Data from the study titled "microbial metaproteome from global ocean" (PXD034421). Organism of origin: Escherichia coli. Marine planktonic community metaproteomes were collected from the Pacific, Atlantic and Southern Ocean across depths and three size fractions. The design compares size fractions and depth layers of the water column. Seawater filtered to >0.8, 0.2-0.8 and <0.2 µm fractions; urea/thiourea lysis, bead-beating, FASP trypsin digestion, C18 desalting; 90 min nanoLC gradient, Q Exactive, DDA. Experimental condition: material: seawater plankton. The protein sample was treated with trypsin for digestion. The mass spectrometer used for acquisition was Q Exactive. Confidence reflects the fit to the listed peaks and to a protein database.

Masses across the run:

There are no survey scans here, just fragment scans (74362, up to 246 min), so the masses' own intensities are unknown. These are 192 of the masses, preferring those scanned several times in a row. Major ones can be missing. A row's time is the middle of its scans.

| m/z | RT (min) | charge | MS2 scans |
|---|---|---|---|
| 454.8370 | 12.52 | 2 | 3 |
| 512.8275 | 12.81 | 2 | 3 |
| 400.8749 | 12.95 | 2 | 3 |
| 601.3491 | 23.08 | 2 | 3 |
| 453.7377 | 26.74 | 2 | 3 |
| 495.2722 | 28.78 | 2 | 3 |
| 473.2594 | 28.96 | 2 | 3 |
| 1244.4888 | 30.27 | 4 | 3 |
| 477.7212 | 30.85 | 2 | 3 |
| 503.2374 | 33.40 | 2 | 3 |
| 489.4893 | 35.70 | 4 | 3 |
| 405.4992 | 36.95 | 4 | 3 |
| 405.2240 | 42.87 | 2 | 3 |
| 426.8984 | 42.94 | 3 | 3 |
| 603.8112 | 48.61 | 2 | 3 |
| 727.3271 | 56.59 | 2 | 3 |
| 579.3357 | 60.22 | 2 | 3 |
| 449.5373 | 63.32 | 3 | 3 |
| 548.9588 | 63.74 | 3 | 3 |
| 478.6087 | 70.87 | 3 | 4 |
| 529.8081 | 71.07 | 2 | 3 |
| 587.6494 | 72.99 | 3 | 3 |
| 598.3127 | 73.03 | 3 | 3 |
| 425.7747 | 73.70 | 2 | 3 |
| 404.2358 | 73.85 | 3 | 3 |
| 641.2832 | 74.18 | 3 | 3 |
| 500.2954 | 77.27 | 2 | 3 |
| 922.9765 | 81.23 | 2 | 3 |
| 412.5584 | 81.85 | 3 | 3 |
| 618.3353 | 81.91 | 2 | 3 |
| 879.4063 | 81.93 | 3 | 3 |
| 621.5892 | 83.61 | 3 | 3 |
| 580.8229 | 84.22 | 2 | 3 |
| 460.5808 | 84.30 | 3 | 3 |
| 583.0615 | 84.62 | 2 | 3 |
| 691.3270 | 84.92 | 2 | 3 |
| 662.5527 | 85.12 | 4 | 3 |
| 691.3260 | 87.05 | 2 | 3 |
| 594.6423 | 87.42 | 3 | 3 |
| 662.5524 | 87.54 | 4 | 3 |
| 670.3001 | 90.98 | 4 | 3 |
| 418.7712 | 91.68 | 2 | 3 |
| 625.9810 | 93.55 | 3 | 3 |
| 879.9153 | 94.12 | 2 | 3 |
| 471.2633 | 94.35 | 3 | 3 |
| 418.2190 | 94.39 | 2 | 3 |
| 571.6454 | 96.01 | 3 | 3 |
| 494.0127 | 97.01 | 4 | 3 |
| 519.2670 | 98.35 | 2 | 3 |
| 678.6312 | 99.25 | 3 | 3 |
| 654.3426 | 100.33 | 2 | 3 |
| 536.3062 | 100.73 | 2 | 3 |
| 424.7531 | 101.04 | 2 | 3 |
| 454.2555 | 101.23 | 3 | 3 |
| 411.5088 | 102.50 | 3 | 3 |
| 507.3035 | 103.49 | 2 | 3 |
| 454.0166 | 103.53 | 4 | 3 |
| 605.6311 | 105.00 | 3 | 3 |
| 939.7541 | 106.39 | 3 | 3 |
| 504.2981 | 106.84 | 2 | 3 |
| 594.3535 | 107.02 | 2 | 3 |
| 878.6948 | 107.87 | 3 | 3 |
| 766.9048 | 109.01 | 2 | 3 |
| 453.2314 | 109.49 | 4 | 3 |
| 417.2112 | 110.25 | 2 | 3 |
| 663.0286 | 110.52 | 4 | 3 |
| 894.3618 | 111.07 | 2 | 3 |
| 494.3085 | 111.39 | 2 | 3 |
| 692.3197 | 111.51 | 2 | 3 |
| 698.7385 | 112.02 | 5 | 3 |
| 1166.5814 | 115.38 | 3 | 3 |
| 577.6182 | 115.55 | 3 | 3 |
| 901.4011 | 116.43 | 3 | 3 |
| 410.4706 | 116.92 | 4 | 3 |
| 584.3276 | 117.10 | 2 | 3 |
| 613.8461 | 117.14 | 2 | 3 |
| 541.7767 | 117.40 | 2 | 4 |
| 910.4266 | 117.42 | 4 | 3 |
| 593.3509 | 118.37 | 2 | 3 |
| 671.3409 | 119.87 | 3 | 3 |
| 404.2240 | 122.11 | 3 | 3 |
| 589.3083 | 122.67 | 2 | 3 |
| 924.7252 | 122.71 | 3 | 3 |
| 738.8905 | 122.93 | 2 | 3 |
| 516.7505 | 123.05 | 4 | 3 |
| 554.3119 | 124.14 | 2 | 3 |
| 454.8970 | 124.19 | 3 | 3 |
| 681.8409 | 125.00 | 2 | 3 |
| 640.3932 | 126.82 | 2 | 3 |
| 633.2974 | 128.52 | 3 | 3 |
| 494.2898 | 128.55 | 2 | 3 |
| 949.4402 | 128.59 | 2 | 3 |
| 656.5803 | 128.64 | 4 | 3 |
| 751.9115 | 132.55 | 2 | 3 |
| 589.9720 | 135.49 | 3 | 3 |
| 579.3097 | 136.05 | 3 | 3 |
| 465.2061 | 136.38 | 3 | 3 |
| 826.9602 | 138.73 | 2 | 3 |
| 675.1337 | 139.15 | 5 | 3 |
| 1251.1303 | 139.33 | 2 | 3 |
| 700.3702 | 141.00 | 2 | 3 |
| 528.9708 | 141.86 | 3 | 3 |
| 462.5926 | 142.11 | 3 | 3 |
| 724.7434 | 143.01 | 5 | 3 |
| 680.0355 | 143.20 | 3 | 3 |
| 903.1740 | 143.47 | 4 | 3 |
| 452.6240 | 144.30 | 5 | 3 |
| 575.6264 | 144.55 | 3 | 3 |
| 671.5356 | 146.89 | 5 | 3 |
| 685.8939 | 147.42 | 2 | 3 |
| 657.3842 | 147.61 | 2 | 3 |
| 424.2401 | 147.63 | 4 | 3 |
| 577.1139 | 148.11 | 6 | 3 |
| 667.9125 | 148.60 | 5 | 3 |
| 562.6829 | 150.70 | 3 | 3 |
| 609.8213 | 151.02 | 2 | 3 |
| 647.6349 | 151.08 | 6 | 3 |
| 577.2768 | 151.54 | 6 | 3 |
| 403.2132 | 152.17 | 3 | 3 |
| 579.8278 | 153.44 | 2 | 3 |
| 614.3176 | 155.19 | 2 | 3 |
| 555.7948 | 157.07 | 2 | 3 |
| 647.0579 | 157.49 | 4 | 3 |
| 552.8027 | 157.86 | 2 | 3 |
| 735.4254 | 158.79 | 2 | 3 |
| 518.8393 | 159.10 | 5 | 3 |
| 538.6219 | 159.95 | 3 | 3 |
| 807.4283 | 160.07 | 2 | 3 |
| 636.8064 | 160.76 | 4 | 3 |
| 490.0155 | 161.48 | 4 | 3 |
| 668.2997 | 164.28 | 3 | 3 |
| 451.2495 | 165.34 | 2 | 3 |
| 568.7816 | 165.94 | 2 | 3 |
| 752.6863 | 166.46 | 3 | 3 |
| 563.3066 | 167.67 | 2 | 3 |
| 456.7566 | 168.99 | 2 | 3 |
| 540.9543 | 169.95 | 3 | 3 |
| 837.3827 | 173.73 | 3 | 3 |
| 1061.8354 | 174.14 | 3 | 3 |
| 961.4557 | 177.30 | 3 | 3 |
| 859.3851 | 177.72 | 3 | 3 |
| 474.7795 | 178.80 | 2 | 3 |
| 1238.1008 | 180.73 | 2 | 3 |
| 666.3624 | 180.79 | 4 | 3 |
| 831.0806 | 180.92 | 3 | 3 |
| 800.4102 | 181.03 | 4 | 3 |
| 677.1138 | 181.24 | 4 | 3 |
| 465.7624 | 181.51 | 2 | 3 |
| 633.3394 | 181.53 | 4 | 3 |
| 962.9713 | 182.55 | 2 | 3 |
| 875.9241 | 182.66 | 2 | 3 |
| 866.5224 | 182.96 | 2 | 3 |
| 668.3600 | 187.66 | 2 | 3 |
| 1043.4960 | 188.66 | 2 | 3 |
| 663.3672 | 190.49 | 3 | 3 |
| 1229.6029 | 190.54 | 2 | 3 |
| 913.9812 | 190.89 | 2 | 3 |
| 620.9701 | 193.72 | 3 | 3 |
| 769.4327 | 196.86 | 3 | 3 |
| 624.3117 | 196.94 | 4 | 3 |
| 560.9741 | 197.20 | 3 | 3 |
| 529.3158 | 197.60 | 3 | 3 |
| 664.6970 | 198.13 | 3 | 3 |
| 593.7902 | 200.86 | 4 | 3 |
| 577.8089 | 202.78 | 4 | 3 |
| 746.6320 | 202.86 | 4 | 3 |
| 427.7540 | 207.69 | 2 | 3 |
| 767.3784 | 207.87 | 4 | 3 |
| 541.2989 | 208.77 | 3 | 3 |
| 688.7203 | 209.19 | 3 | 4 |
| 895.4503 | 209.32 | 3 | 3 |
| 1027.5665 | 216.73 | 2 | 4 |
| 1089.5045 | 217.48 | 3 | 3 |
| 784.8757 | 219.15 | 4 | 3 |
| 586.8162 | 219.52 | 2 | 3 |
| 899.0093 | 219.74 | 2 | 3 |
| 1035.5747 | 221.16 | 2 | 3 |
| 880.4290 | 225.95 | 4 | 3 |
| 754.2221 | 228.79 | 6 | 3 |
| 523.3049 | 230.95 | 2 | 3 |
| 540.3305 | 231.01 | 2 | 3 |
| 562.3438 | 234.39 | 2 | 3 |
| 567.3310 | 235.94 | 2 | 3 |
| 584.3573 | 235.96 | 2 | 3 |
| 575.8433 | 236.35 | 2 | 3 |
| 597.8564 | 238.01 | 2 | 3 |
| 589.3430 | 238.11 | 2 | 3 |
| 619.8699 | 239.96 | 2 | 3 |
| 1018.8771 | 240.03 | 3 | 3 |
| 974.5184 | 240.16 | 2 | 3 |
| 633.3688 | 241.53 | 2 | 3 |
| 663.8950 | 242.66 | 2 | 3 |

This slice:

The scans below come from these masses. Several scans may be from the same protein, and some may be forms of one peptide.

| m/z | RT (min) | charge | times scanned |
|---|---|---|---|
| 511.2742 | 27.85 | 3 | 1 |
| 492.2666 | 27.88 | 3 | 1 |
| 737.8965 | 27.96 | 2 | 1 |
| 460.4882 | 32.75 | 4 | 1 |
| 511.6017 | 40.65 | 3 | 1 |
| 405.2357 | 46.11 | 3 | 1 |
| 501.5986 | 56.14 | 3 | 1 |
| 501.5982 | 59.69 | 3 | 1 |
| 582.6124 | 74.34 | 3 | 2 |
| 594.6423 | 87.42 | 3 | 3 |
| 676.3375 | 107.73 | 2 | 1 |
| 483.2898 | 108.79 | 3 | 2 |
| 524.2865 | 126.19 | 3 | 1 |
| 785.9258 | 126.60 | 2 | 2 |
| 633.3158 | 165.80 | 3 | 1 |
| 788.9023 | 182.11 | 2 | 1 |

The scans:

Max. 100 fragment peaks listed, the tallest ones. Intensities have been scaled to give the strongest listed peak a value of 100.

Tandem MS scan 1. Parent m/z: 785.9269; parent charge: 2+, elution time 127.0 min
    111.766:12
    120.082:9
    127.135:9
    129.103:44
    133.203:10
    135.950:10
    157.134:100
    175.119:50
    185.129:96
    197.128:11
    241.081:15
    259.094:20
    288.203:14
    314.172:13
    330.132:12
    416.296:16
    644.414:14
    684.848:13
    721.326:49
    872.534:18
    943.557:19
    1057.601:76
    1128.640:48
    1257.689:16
Peak labels:
157.134: a(2)
175.119: y(1)
185.129: b(2)
241.081: int EE-H2O
259.094: int EE
288.203: y(2)
314.172: b(3)
330.132: int EEA
416.296: y(3)
644.414: y(5)
943.557: y(8)
1057.601: y(9)
1128.640: y(10)
1257.689: y(11)
Assignment: ALEEANADLEVKIR [99%]

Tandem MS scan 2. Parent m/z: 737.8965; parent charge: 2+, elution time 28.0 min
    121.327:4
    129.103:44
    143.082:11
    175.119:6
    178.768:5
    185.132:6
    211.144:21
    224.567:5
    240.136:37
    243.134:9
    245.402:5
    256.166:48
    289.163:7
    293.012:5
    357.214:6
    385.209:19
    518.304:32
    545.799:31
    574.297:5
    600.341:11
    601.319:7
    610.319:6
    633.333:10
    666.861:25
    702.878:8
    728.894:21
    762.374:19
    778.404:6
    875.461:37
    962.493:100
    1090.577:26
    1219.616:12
Peak labels:
143.082: b(2)
175.119: y(1)
243.134: int LE
256.166: b(3)
289.163: y(2)
357.214: b(7)++
385.209: b(4)
518.304: y(4)
545.799: y(9)++
600.341: b(6)
601.319: y(10)-H2O++
610.319: y(10)++
633.333: y(5)
666.861: y(11)++
728.894: precursor-H2O++
762.374: y(6)
875.461: y(7)
962.493: y(8)
Assignment: AALEKSLEDTKNR [99%]

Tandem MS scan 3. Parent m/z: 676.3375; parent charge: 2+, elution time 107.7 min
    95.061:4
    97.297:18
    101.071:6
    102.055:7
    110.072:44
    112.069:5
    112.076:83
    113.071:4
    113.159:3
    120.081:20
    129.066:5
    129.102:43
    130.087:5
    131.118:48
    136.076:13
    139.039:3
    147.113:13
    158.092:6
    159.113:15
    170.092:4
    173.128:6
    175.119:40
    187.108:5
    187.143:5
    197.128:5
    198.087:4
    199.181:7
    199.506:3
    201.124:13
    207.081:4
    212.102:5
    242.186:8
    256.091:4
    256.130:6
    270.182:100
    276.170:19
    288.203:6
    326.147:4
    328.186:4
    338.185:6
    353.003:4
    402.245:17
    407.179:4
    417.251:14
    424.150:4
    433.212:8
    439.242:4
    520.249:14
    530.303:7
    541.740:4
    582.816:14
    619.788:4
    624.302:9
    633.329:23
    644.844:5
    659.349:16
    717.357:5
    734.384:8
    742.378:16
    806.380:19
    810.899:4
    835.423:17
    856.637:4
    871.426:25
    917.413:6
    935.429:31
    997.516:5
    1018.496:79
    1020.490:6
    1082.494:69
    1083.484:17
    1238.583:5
Peak labels:
101.071: immonium Q
102.055: immonium E
120.081: immonium F
158.092: y(1)-NH3
175.119: y(1)
242.186: a(2)
270.182: b(2)
288.203: y(2)
402.245: y(3)
417.251: b(3)
530.303: y(4)
619.788: y(9)++
659.349: y(5)
806.380: y(6)
871.426: y(7)-CH4SO
917.413: y(7)-H2O
935.429: y(7)
1018.496: y(8)-CH4SO
1082.494: y(8)
1238.583: y(9)
Assignment: IK(+27.99)FEM(+15.99)EQNLR [90%]

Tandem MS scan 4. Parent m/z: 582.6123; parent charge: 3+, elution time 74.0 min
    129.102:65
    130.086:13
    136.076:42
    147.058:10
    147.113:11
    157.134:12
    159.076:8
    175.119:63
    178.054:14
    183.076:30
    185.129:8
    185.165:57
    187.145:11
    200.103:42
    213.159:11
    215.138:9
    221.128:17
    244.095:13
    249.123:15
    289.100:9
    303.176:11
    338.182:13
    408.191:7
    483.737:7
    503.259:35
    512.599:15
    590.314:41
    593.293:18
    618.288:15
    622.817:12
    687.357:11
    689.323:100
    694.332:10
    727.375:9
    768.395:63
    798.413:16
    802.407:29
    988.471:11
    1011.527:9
Peak labels:
175.119: y(1)
289.100: b(2)
303.176: y(2)
503.259: y(4)
618.288: y(5)
689.323: y(6)
802.407: y(7)
988.471: y(9)
Assignment: QC(+57.02)KNVQDAIADAEQR [99%]

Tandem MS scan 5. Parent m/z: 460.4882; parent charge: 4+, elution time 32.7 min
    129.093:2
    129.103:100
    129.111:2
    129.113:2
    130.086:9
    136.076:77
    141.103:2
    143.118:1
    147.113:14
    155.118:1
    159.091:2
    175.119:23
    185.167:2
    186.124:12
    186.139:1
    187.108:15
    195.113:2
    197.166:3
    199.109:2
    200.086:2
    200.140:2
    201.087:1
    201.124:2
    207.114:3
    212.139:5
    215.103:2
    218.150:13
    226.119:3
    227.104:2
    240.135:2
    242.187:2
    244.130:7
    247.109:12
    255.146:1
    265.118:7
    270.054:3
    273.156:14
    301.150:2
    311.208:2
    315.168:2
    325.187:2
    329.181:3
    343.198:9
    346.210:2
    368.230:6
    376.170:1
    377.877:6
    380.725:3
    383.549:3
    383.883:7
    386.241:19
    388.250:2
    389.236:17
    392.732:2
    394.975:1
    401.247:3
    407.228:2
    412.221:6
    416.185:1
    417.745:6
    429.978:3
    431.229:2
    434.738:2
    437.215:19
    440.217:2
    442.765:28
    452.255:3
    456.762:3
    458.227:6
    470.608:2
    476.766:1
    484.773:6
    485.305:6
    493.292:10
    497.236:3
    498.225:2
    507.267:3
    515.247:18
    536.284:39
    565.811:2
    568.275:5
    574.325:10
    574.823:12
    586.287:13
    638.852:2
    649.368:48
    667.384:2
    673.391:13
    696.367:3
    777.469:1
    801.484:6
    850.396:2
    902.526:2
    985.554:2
Peak labels: no assignments
Assignment: none found

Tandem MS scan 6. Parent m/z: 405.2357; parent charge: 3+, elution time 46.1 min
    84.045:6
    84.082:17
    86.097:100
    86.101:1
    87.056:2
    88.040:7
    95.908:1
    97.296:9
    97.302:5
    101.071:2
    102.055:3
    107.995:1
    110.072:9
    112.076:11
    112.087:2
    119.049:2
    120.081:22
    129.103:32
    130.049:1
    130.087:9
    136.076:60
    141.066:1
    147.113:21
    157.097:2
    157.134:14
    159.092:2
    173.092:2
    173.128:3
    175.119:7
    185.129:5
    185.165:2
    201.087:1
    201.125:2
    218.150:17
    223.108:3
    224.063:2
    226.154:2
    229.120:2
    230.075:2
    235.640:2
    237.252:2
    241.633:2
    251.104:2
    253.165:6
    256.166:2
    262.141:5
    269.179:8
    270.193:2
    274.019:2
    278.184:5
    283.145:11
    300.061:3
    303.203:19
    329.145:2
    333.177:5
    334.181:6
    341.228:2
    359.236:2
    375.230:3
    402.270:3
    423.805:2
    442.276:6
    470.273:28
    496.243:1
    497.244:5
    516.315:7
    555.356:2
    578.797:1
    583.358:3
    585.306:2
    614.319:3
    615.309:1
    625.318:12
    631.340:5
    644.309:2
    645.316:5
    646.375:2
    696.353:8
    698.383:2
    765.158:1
Peak labels:
84.045: immonium E-H2O
84.082: immonium K-NH3
86.097: immonium L/I
87.056: immonium N
88.040: immonium D
102.055: immonium E
112.087: immonium R-NH3
129.103: y(1)-H2O
130.087: y(1)-NH3
147.113: y(1)
235.640: b(4)++
253.165: b(2)-NH3
270.193: b(2)
303.203: y(2)
329.145: int DNV
341.228: b(3)
402.270: y(3)
442.276: a(4)
470.273: b(4)
516.315: y(4)
583.358: b(5)
614.319: y(5)-NH3
631.340: y(5)
698.383: b(6)
Assignment: LRAEIDNVK(+27.99)K [90%]

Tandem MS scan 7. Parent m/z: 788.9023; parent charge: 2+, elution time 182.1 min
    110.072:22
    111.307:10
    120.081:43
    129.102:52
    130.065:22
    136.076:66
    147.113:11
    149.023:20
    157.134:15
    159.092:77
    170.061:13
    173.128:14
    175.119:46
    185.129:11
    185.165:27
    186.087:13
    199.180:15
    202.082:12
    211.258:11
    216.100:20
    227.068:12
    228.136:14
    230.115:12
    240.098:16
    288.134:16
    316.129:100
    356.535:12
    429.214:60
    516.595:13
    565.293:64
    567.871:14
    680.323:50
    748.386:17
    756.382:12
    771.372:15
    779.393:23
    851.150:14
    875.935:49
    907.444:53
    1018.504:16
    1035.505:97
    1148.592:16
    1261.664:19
Peak labels:
159.092: immonium W
228.136: int QV
288.134: a(2)
316.129: b(2)
429.214: b(3)
565.293: y(5)
680.323: y(6)
779.393: y(7)
907.444: y(8)
1035.505: y(9)
1148.592: y(10)
1261.664: y(11)
Assignment: WELLQQVDTSTRT [99%]

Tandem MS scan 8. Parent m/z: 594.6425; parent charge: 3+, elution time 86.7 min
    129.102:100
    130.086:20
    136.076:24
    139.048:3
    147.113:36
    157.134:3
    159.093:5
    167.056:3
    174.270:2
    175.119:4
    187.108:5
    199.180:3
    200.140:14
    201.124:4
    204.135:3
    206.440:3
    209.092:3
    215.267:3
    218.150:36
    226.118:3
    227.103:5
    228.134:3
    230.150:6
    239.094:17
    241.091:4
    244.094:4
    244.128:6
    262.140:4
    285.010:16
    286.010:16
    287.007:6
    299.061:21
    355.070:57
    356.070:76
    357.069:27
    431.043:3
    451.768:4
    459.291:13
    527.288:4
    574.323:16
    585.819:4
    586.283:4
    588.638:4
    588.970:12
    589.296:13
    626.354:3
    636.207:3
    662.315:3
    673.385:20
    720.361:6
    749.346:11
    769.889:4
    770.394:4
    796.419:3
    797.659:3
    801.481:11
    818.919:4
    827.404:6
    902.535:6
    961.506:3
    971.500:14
Peak labels:
129.102: y(1)-H2O
130.086: y(1)-NH3
136.076: immonium Y
147.113: y(1)
200.140: y(2)-H2O
201.124: y(2)-NH3
218.150: y(2)
226.118: b(2)-H2O
227.103: b(2)-NH3
230.150: y(4)++
244.094: int DGA
244.128: b(2)
451.768: y(8)++
459.291: y(4)
574.323: y(5)
586.283: b(6)
588.638: precursor-H2O+++
588.970: precursor-NH3+++
662.315: b(12)++
673.385: y(6)
720.361: y(13)++
749.346: b(7)
769.889: y(14)++
770.394: y(14)++ M+1
801.481: y(7)
827.404: y(15)++
902.535: y(8)
Assignment: KDVDGAYMTKVDLQAK [99%]

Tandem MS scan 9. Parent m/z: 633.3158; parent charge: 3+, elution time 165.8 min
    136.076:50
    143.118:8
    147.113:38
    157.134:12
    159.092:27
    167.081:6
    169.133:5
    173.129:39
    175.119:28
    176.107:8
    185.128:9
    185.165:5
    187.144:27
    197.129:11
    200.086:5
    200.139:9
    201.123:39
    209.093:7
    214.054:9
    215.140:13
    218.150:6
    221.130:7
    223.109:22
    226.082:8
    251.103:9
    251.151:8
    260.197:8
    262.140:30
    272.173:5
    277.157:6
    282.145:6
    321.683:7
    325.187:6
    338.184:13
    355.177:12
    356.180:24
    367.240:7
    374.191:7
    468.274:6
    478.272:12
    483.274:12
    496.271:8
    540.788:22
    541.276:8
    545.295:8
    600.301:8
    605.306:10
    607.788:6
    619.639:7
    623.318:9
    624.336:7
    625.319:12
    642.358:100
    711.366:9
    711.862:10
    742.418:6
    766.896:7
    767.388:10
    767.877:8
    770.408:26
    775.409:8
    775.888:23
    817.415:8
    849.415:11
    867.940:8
Peak labels:
136.076: immonium Y
147.113: y(1)
173.129: a(2)
201.123: b(2)
262.140: y(2)
483.274: y(8)++
540.788: y(9)++
625.319: y(5)
711.862: y(12)++
766.896: y(13)-H2O++
767.388: y(13)-NH3++
775.888: y(13)++
817.415: y(14)-CH4SO++
849.415: y(14)++
Assignment: VTM(+15.99)QN(+0.98)LNDRLASYLDK [45%]; VTM(+15.99)QNLN(+0.98)DRLASYLDK [40%]; VTM(+15.99)Q(+0.98)NLNDRLASYLDK [10%]

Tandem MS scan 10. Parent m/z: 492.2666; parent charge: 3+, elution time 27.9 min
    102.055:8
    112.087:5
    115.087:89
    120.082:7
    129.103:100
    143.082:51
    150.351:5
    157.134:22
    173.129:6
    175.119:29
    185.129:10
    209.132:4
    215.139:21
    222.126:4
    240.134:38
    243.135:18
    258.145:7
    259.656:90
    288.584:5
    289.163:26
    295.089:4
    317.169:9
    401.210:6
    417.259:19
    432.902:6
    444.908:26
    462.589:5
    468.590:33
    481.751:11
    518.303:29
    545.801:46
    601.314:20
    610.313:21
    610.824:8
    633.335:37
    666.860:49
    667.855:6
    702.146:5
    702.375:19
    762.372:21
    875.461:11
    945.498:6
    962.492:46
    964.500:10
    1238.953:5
Same neutral mass as scan 2, in a different charge state and at about the same time. The peaks in common include scan 2's y(4), y(5), y(6), y(7), y(8), y(9)++, y(10)++ and y(11)++.
Peak labels:
102.055: immonium E
112.087: immonium R-NH3
115.087: a(2)
143.082: b(2)
157.134: int AL-CO
175.119: y(1)
185.129: int AL
209.132: y(3)++
215.139: int LE-CO
240.134: int EK-H2O
243.135: int LE
258.145: int EK
259.656: y(4)++
289.163: y(2)
317.169: y(5)++
417.259: y(3)
444.908: y(11)+++
468.590: y(12)+++
481.751: y(8)++
518.303: y(4)
545.801: y(9)++
601.314: y(10)-H2O++
610.313: y(10)++
633.335: y(5)
666.860: y(11)++
702.375: y(12)++
762.372: y(6)
875.461: y(7)
962.492: y(8)
Assignment: AALEKSLEDTKNR [99%]

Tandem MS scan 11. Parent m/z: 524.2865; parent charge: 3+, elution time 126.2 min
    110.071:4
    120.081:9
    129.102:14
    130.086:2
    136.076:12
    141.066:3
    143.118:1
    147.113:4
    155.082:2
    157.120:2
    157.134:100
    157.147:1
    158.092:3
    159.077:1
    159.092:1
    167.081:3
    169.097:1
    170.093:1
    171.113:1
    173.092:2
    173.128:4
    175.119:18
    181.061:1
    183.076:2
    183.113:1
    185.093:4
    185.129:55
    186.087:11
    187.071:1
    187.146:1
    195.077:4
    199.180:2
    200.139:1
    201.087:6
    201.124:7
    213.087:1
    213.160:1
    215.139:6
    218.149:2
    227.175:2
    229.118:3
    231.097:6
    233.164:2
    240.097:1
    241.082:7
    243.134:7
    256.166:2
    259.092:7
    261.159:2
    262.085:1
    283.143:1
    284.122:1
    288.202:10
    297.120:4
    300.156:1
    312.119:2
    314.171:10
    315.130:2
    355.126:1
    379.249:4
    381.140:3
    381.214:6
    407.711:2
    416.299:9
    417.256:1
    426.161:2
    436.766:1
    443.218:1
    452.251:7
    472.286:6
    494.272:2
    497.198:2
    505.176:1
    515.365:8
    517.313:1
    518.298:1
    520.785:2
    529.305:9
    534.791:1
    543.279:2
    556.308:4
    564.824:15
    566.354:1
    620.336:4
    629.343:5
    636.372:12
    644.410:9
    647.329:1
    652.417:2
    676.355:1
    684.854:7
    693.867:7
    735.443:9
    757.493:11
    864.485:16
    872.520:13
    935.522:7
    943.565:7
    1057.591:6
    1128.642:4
Same neutral mass as scan 1, at another charge. Recurring here: that scan's b(3), y(1), y(2), y(3), y(5), y(8), y(9) and y(10).
Peak labels:
157.134: a(2)
158.092: y(1)-NH3
159.077: int AD-CO
173.092: int EA-CO
175.119: y(1)
183.076: int EA-H2O
185.129: b(2)
186.087: int AN
187.071: int AD
200.139: y(3)-NH3++
201.087: int EA
201.124: int DL-CO
215.139: int LE-CO
229.118: int DL
231.097: int EE-CO
241.082: int EE-H2O
243.134: int LE
259.092: int EE
288.202: y(2)
297.120: int EAN-H2O
300.156: int ADL
314.171: b(3)
315.130: int EAN
379.249: y(6)++
416.299: y(3)
436.766: y(7)++
443.218: b(4)
472.286: y(8)++
515.365: y(4)
520.785: y(9)-NH3++
529.305: y(9)++
556.308: y(10)-NH3++
564.824: y(10)++
620.336: y(11)-H2O++
629.343: y(11)++
644.410: y(5)
684.854: y(12)-H2O++
693.867: y(12)++
757.493: y(6)
872.520: y(7)
943.565: y(8)
1057.591: y(9)
1128.642: y(10)
Assignment: ALEEANADLEVKIR [99%]

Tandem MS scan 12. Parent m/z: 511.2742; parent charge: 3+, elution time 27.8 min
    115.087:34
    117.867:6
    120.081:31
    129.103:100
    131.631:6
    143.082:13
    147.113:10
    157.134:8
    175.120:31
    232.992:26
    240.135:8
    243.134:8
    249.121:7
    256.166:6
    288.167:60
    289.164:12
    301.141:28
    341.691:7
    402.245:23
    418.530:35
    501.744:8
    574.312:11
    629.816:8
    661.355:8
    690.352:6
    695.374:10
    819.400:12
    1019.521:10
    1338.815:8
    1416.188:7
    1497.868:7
Against scan 2, this peptide measures about 57.02 Da heavier. Recurring here: that scan's b(2), b(3), y(1) and y(2). Moved by the same mass, divided by the ion's charge: that scan's y(5) to 690.352, y(6) to 819.400, y(8) to 1019.521, y(9)++ to 574.312, y(11)++ to 695.374.
Peak labels:
115.087: a(2)
143.082: b(2)
175.120: y(1)
256.166: b(3)
288.167: y(4)++
289.164: y(2)
501.744: y(8)-NH3++
574.312: y(9)++
629.816: y(10)-H2O++
690.352: y(5)
695.374: y(11)++
819.400: y(6)
1019.521: y(8)
Assignment: AALEKSLEDTK(+57.02)NR [70%]

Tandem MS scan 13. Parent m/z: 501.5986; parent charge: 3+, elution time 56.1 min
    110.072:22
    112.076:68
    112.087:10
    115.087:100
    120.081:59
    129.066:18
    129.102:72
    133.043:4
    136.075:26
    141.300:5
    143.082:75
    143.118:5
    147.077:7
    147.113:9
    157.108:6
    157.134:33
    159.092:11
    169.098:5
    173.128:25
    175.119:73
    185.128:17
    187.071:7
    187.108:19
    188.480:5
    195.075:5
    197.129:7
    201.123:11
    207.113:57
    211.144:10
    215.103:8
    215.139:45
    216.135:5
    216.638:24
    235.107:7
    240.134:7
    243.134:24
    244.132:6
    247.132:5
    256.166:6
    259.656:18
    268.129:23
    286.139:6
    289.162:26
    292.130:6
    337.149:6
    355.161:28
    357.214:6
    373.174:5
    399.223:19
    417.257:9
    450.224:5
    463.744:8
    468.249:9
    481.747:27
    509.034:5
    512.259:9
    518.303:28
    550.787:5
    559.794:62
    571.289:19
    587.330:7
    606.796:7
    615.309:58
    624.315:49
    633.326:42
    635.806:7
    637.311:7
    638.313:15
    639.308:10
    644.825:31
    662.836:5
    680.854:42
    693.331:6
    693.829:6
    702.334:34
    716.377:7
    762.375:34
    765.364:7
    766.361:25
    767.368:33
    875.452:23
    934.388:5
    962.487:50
Against scan 2, this peptide measures about 28.00 Da heavier. Shared peaks include scan 2's b(3), y(1), y(2), y(4), y(5), y(6), y(7) and y(8). Shifted by that mass, divided by the ion's charge: scan 2's y(9)++ to 559.794, y(10)++ to 624.315, y(11)++ to 680.854.
Peak labels:
112.087: immonium R-NH3
115.087: a(2)
143.082: b(2)
157.108: y(1)-H2O
157.134: int AL-CO
173.128: int SL-CO
175.119: y(1)
185.128: int AL
201.123: int SL
215.139: int LE-CO
243.134: int LE
256.166: b(3)
259.656: y(4)++
268.129: int EK(+27.99)-H2O
286.139: int EK(+27.99)
289.162: y(2)
357.214: int K(+27.99)SL
373.174: y(6)-NH3++
399.223: int LEK(+27.99)
417.257: y(3)
481.747: y(8)++
518.303: y(4)
550.787: y(9)-H2O++
559.794: y(9)++
624.315: y(10)++
633.326: y(5)
680.854: y(11)++
716.377: y(12)++
762.375: y(6)
875.452: y(7)
962.487: y(8)
Assignment: AALEK(+27.99)SLEDTKNR [90%]

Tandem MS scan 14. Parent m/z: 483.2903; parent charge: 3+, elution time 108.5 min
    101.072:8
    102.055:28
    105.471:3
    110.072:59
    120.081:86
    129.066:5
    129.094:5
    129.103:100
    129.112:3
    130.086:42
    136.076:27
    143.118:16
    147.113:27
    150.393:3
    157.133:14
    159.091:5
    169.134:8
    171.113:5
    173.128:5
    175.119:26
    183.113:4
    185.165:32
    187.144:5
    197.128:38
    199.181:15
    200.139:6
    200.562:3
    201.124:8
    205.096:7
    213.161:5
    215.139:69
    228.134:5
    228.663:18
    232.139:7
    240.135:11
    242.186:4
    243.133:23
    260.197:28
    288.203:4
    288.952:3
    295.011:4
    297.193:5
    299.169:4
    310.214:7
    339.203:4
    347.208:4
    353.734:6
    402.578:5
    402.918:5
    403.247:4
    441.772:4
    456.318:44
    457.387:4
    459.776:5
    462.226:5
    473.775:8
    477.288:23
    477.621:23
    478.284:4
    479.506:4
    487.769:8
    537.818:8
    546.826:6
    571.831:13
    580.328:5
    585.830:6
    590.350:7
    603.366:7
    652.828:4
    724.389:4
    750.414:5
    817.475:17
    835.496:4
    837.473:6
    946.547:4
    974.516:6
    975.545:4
Peak labels:
102.055: a(1)
110.072: immonium H
129.103: y(1)-H2O
130.086: y(1)-NH3
147.113: y(1)
169.134: int PV-CO
185.165: int VL-CO
197.128: int PV
213.161: int VL
215.139: a(2)
228.663: y(4)++
242.186: y(2)-H2O
243.133: b(2)
260.197: y(2)
297.193: y(5)++
310.214: int PVL
353.734: y(6)++
402.578: y(10)+++
456.318: y(4)
477.288: precursor-H2O+++
477.621: precursor-H2O+++ M+1
487.769: b(8)-H2O++
537.818: y(9)-H2O++
546.826: y(9)++
585.830: b(10)-H2O++
603.366: y(10)++
724.389: b(6)-H2O
835.496: y(7)
837.473: b(7)-H2O
Assignment: ELLEKELHPVLK [99%]

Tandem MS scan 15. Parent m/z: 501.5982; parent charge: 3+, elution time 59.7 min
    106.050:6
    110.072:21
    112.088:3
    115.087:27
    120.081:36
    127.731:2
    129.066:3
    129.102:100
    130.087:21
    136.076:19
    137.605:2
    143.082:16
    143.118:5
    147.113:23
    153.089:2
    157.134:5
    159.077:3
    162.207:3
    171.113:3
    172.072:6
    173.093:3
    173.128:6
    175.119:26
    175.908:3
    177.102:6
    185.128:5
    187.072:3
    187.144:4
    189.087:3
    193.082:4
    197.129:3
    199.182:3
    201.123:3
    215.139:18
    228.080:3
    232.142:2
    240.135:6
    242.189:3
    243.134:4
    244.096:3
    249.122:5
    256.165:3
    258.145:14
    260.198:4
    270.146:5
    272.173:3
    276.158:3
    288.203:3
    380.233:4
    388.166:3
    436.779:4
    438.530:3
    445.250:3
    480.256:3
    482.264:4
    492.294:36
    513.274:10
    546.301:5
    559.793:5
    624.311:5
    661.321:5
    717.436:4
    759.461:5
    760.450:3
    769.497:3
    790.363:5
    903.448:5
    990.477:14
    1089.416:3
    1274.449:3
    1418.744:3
The same precursor as scan 13, but 4 min later. A modification may sit on another residue here, which would move the fragments between the two sites. Shared peaks include scan 13's b(2), b(3), y(1), y(9)++ and y(10)++.
Peak labels:
112.088: immonium R-NH3
115.087: a(2)
143.082: b(2)
175.119: y(1)
256.165: b(3)
445.250: y(3)
546.301: y(4)
559.793: y(9)++
624.311: y(10)++
661.321: y(5)
790.363: y(6)
903.448: y(7)
990.477: y(8)
Assignment: AALEKSLEDTK(+27.99)NR [85%]

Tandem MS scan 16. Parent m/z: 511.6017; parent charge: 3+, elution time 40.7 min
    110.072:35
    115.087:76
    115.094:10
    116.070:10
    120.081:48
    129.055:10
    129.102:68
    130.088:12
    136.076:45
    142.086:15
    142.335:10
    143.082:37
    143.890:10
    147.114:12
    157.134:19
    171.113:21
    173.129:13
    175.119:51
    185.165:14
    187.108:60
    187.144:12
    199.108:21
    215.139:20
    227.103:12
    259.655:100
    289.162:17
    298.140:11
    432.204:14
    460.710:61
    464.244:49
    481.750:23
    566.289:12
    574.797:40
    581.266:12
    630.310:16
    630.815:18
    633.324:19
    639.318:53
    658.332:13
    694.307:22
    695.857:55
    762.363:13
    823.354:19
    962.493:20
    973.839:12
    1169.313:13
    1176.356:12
Against scan 2, the neutral mass is about 58.00 Da heavier. Recurring here: that scan's b(2), y(1), y(2), y(5), y(6) and y(8). Moved by the same mass, divided by the ion's charge: that scan's b(6) to 658.332, y(9)++ to 574.797, y(10)++ to 639.318, y(11)++ to 695.857.
Peak labels:
115.087: a(2)
143.082: b(2)
175.119: y(1)
259.655: y(4)++
289.162: y(2)
464.244: y(11)+++
481.750: y(8)++
566.289: y(9)-NH3++
574.797: y(9)++
630.310: y(10)-H2O++
630.815: y(10)-NH3++
633.324: y(5)
639.318: y(10)++
658.332: b(6)
695.857: y(11)++
762.363: y(6)
962.493: y(8)
Assignment: AALEK(+58.01)SLEDTKNR [75%]

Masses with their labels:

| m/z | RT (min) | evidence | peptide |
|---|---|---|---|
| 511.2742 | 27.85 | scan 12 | AALEKSLEDTK(+57.02)NR (uncertain) |
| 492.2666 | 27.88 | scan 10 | AALEKSLEDTKNR |
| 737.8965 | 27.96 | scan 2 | AALEKSLEDTKNR |
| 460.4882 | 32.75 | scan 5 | unassigned |
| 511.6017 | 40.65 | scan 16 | AALEK(+58.01)SLEDTKNR (uncertain) |
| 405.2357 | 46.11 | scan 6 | LRAEIDNVK(+27.99)K |
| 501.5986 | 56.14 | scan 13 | AALEK(+27.99)SLEDTKNR |
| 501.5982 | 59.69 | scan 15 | AALEKSLEDTK(+27.99)NR |
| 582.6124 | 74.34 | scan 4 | QC(+57.02)KNVQDAIADAEQR |
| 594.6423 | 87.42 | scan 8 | KDVDGAYMTKVDLQAK |
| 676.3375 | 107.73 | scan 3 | IK(+27.99)FEM(+15.99)EQNLR |
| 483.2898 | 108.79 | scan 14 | ELLEKELHPVLK |
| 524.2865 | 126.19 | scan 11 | ALEEANADLEVKIR |
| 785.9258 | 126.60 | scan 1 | ALEEANADLEVKIR |
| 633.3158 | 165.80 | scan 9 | VTM(+15.99)QN(+0.98)LNDRLASYLDK (site uncertain) |
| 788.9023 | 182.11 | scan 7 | WELLQQVDTSTRT |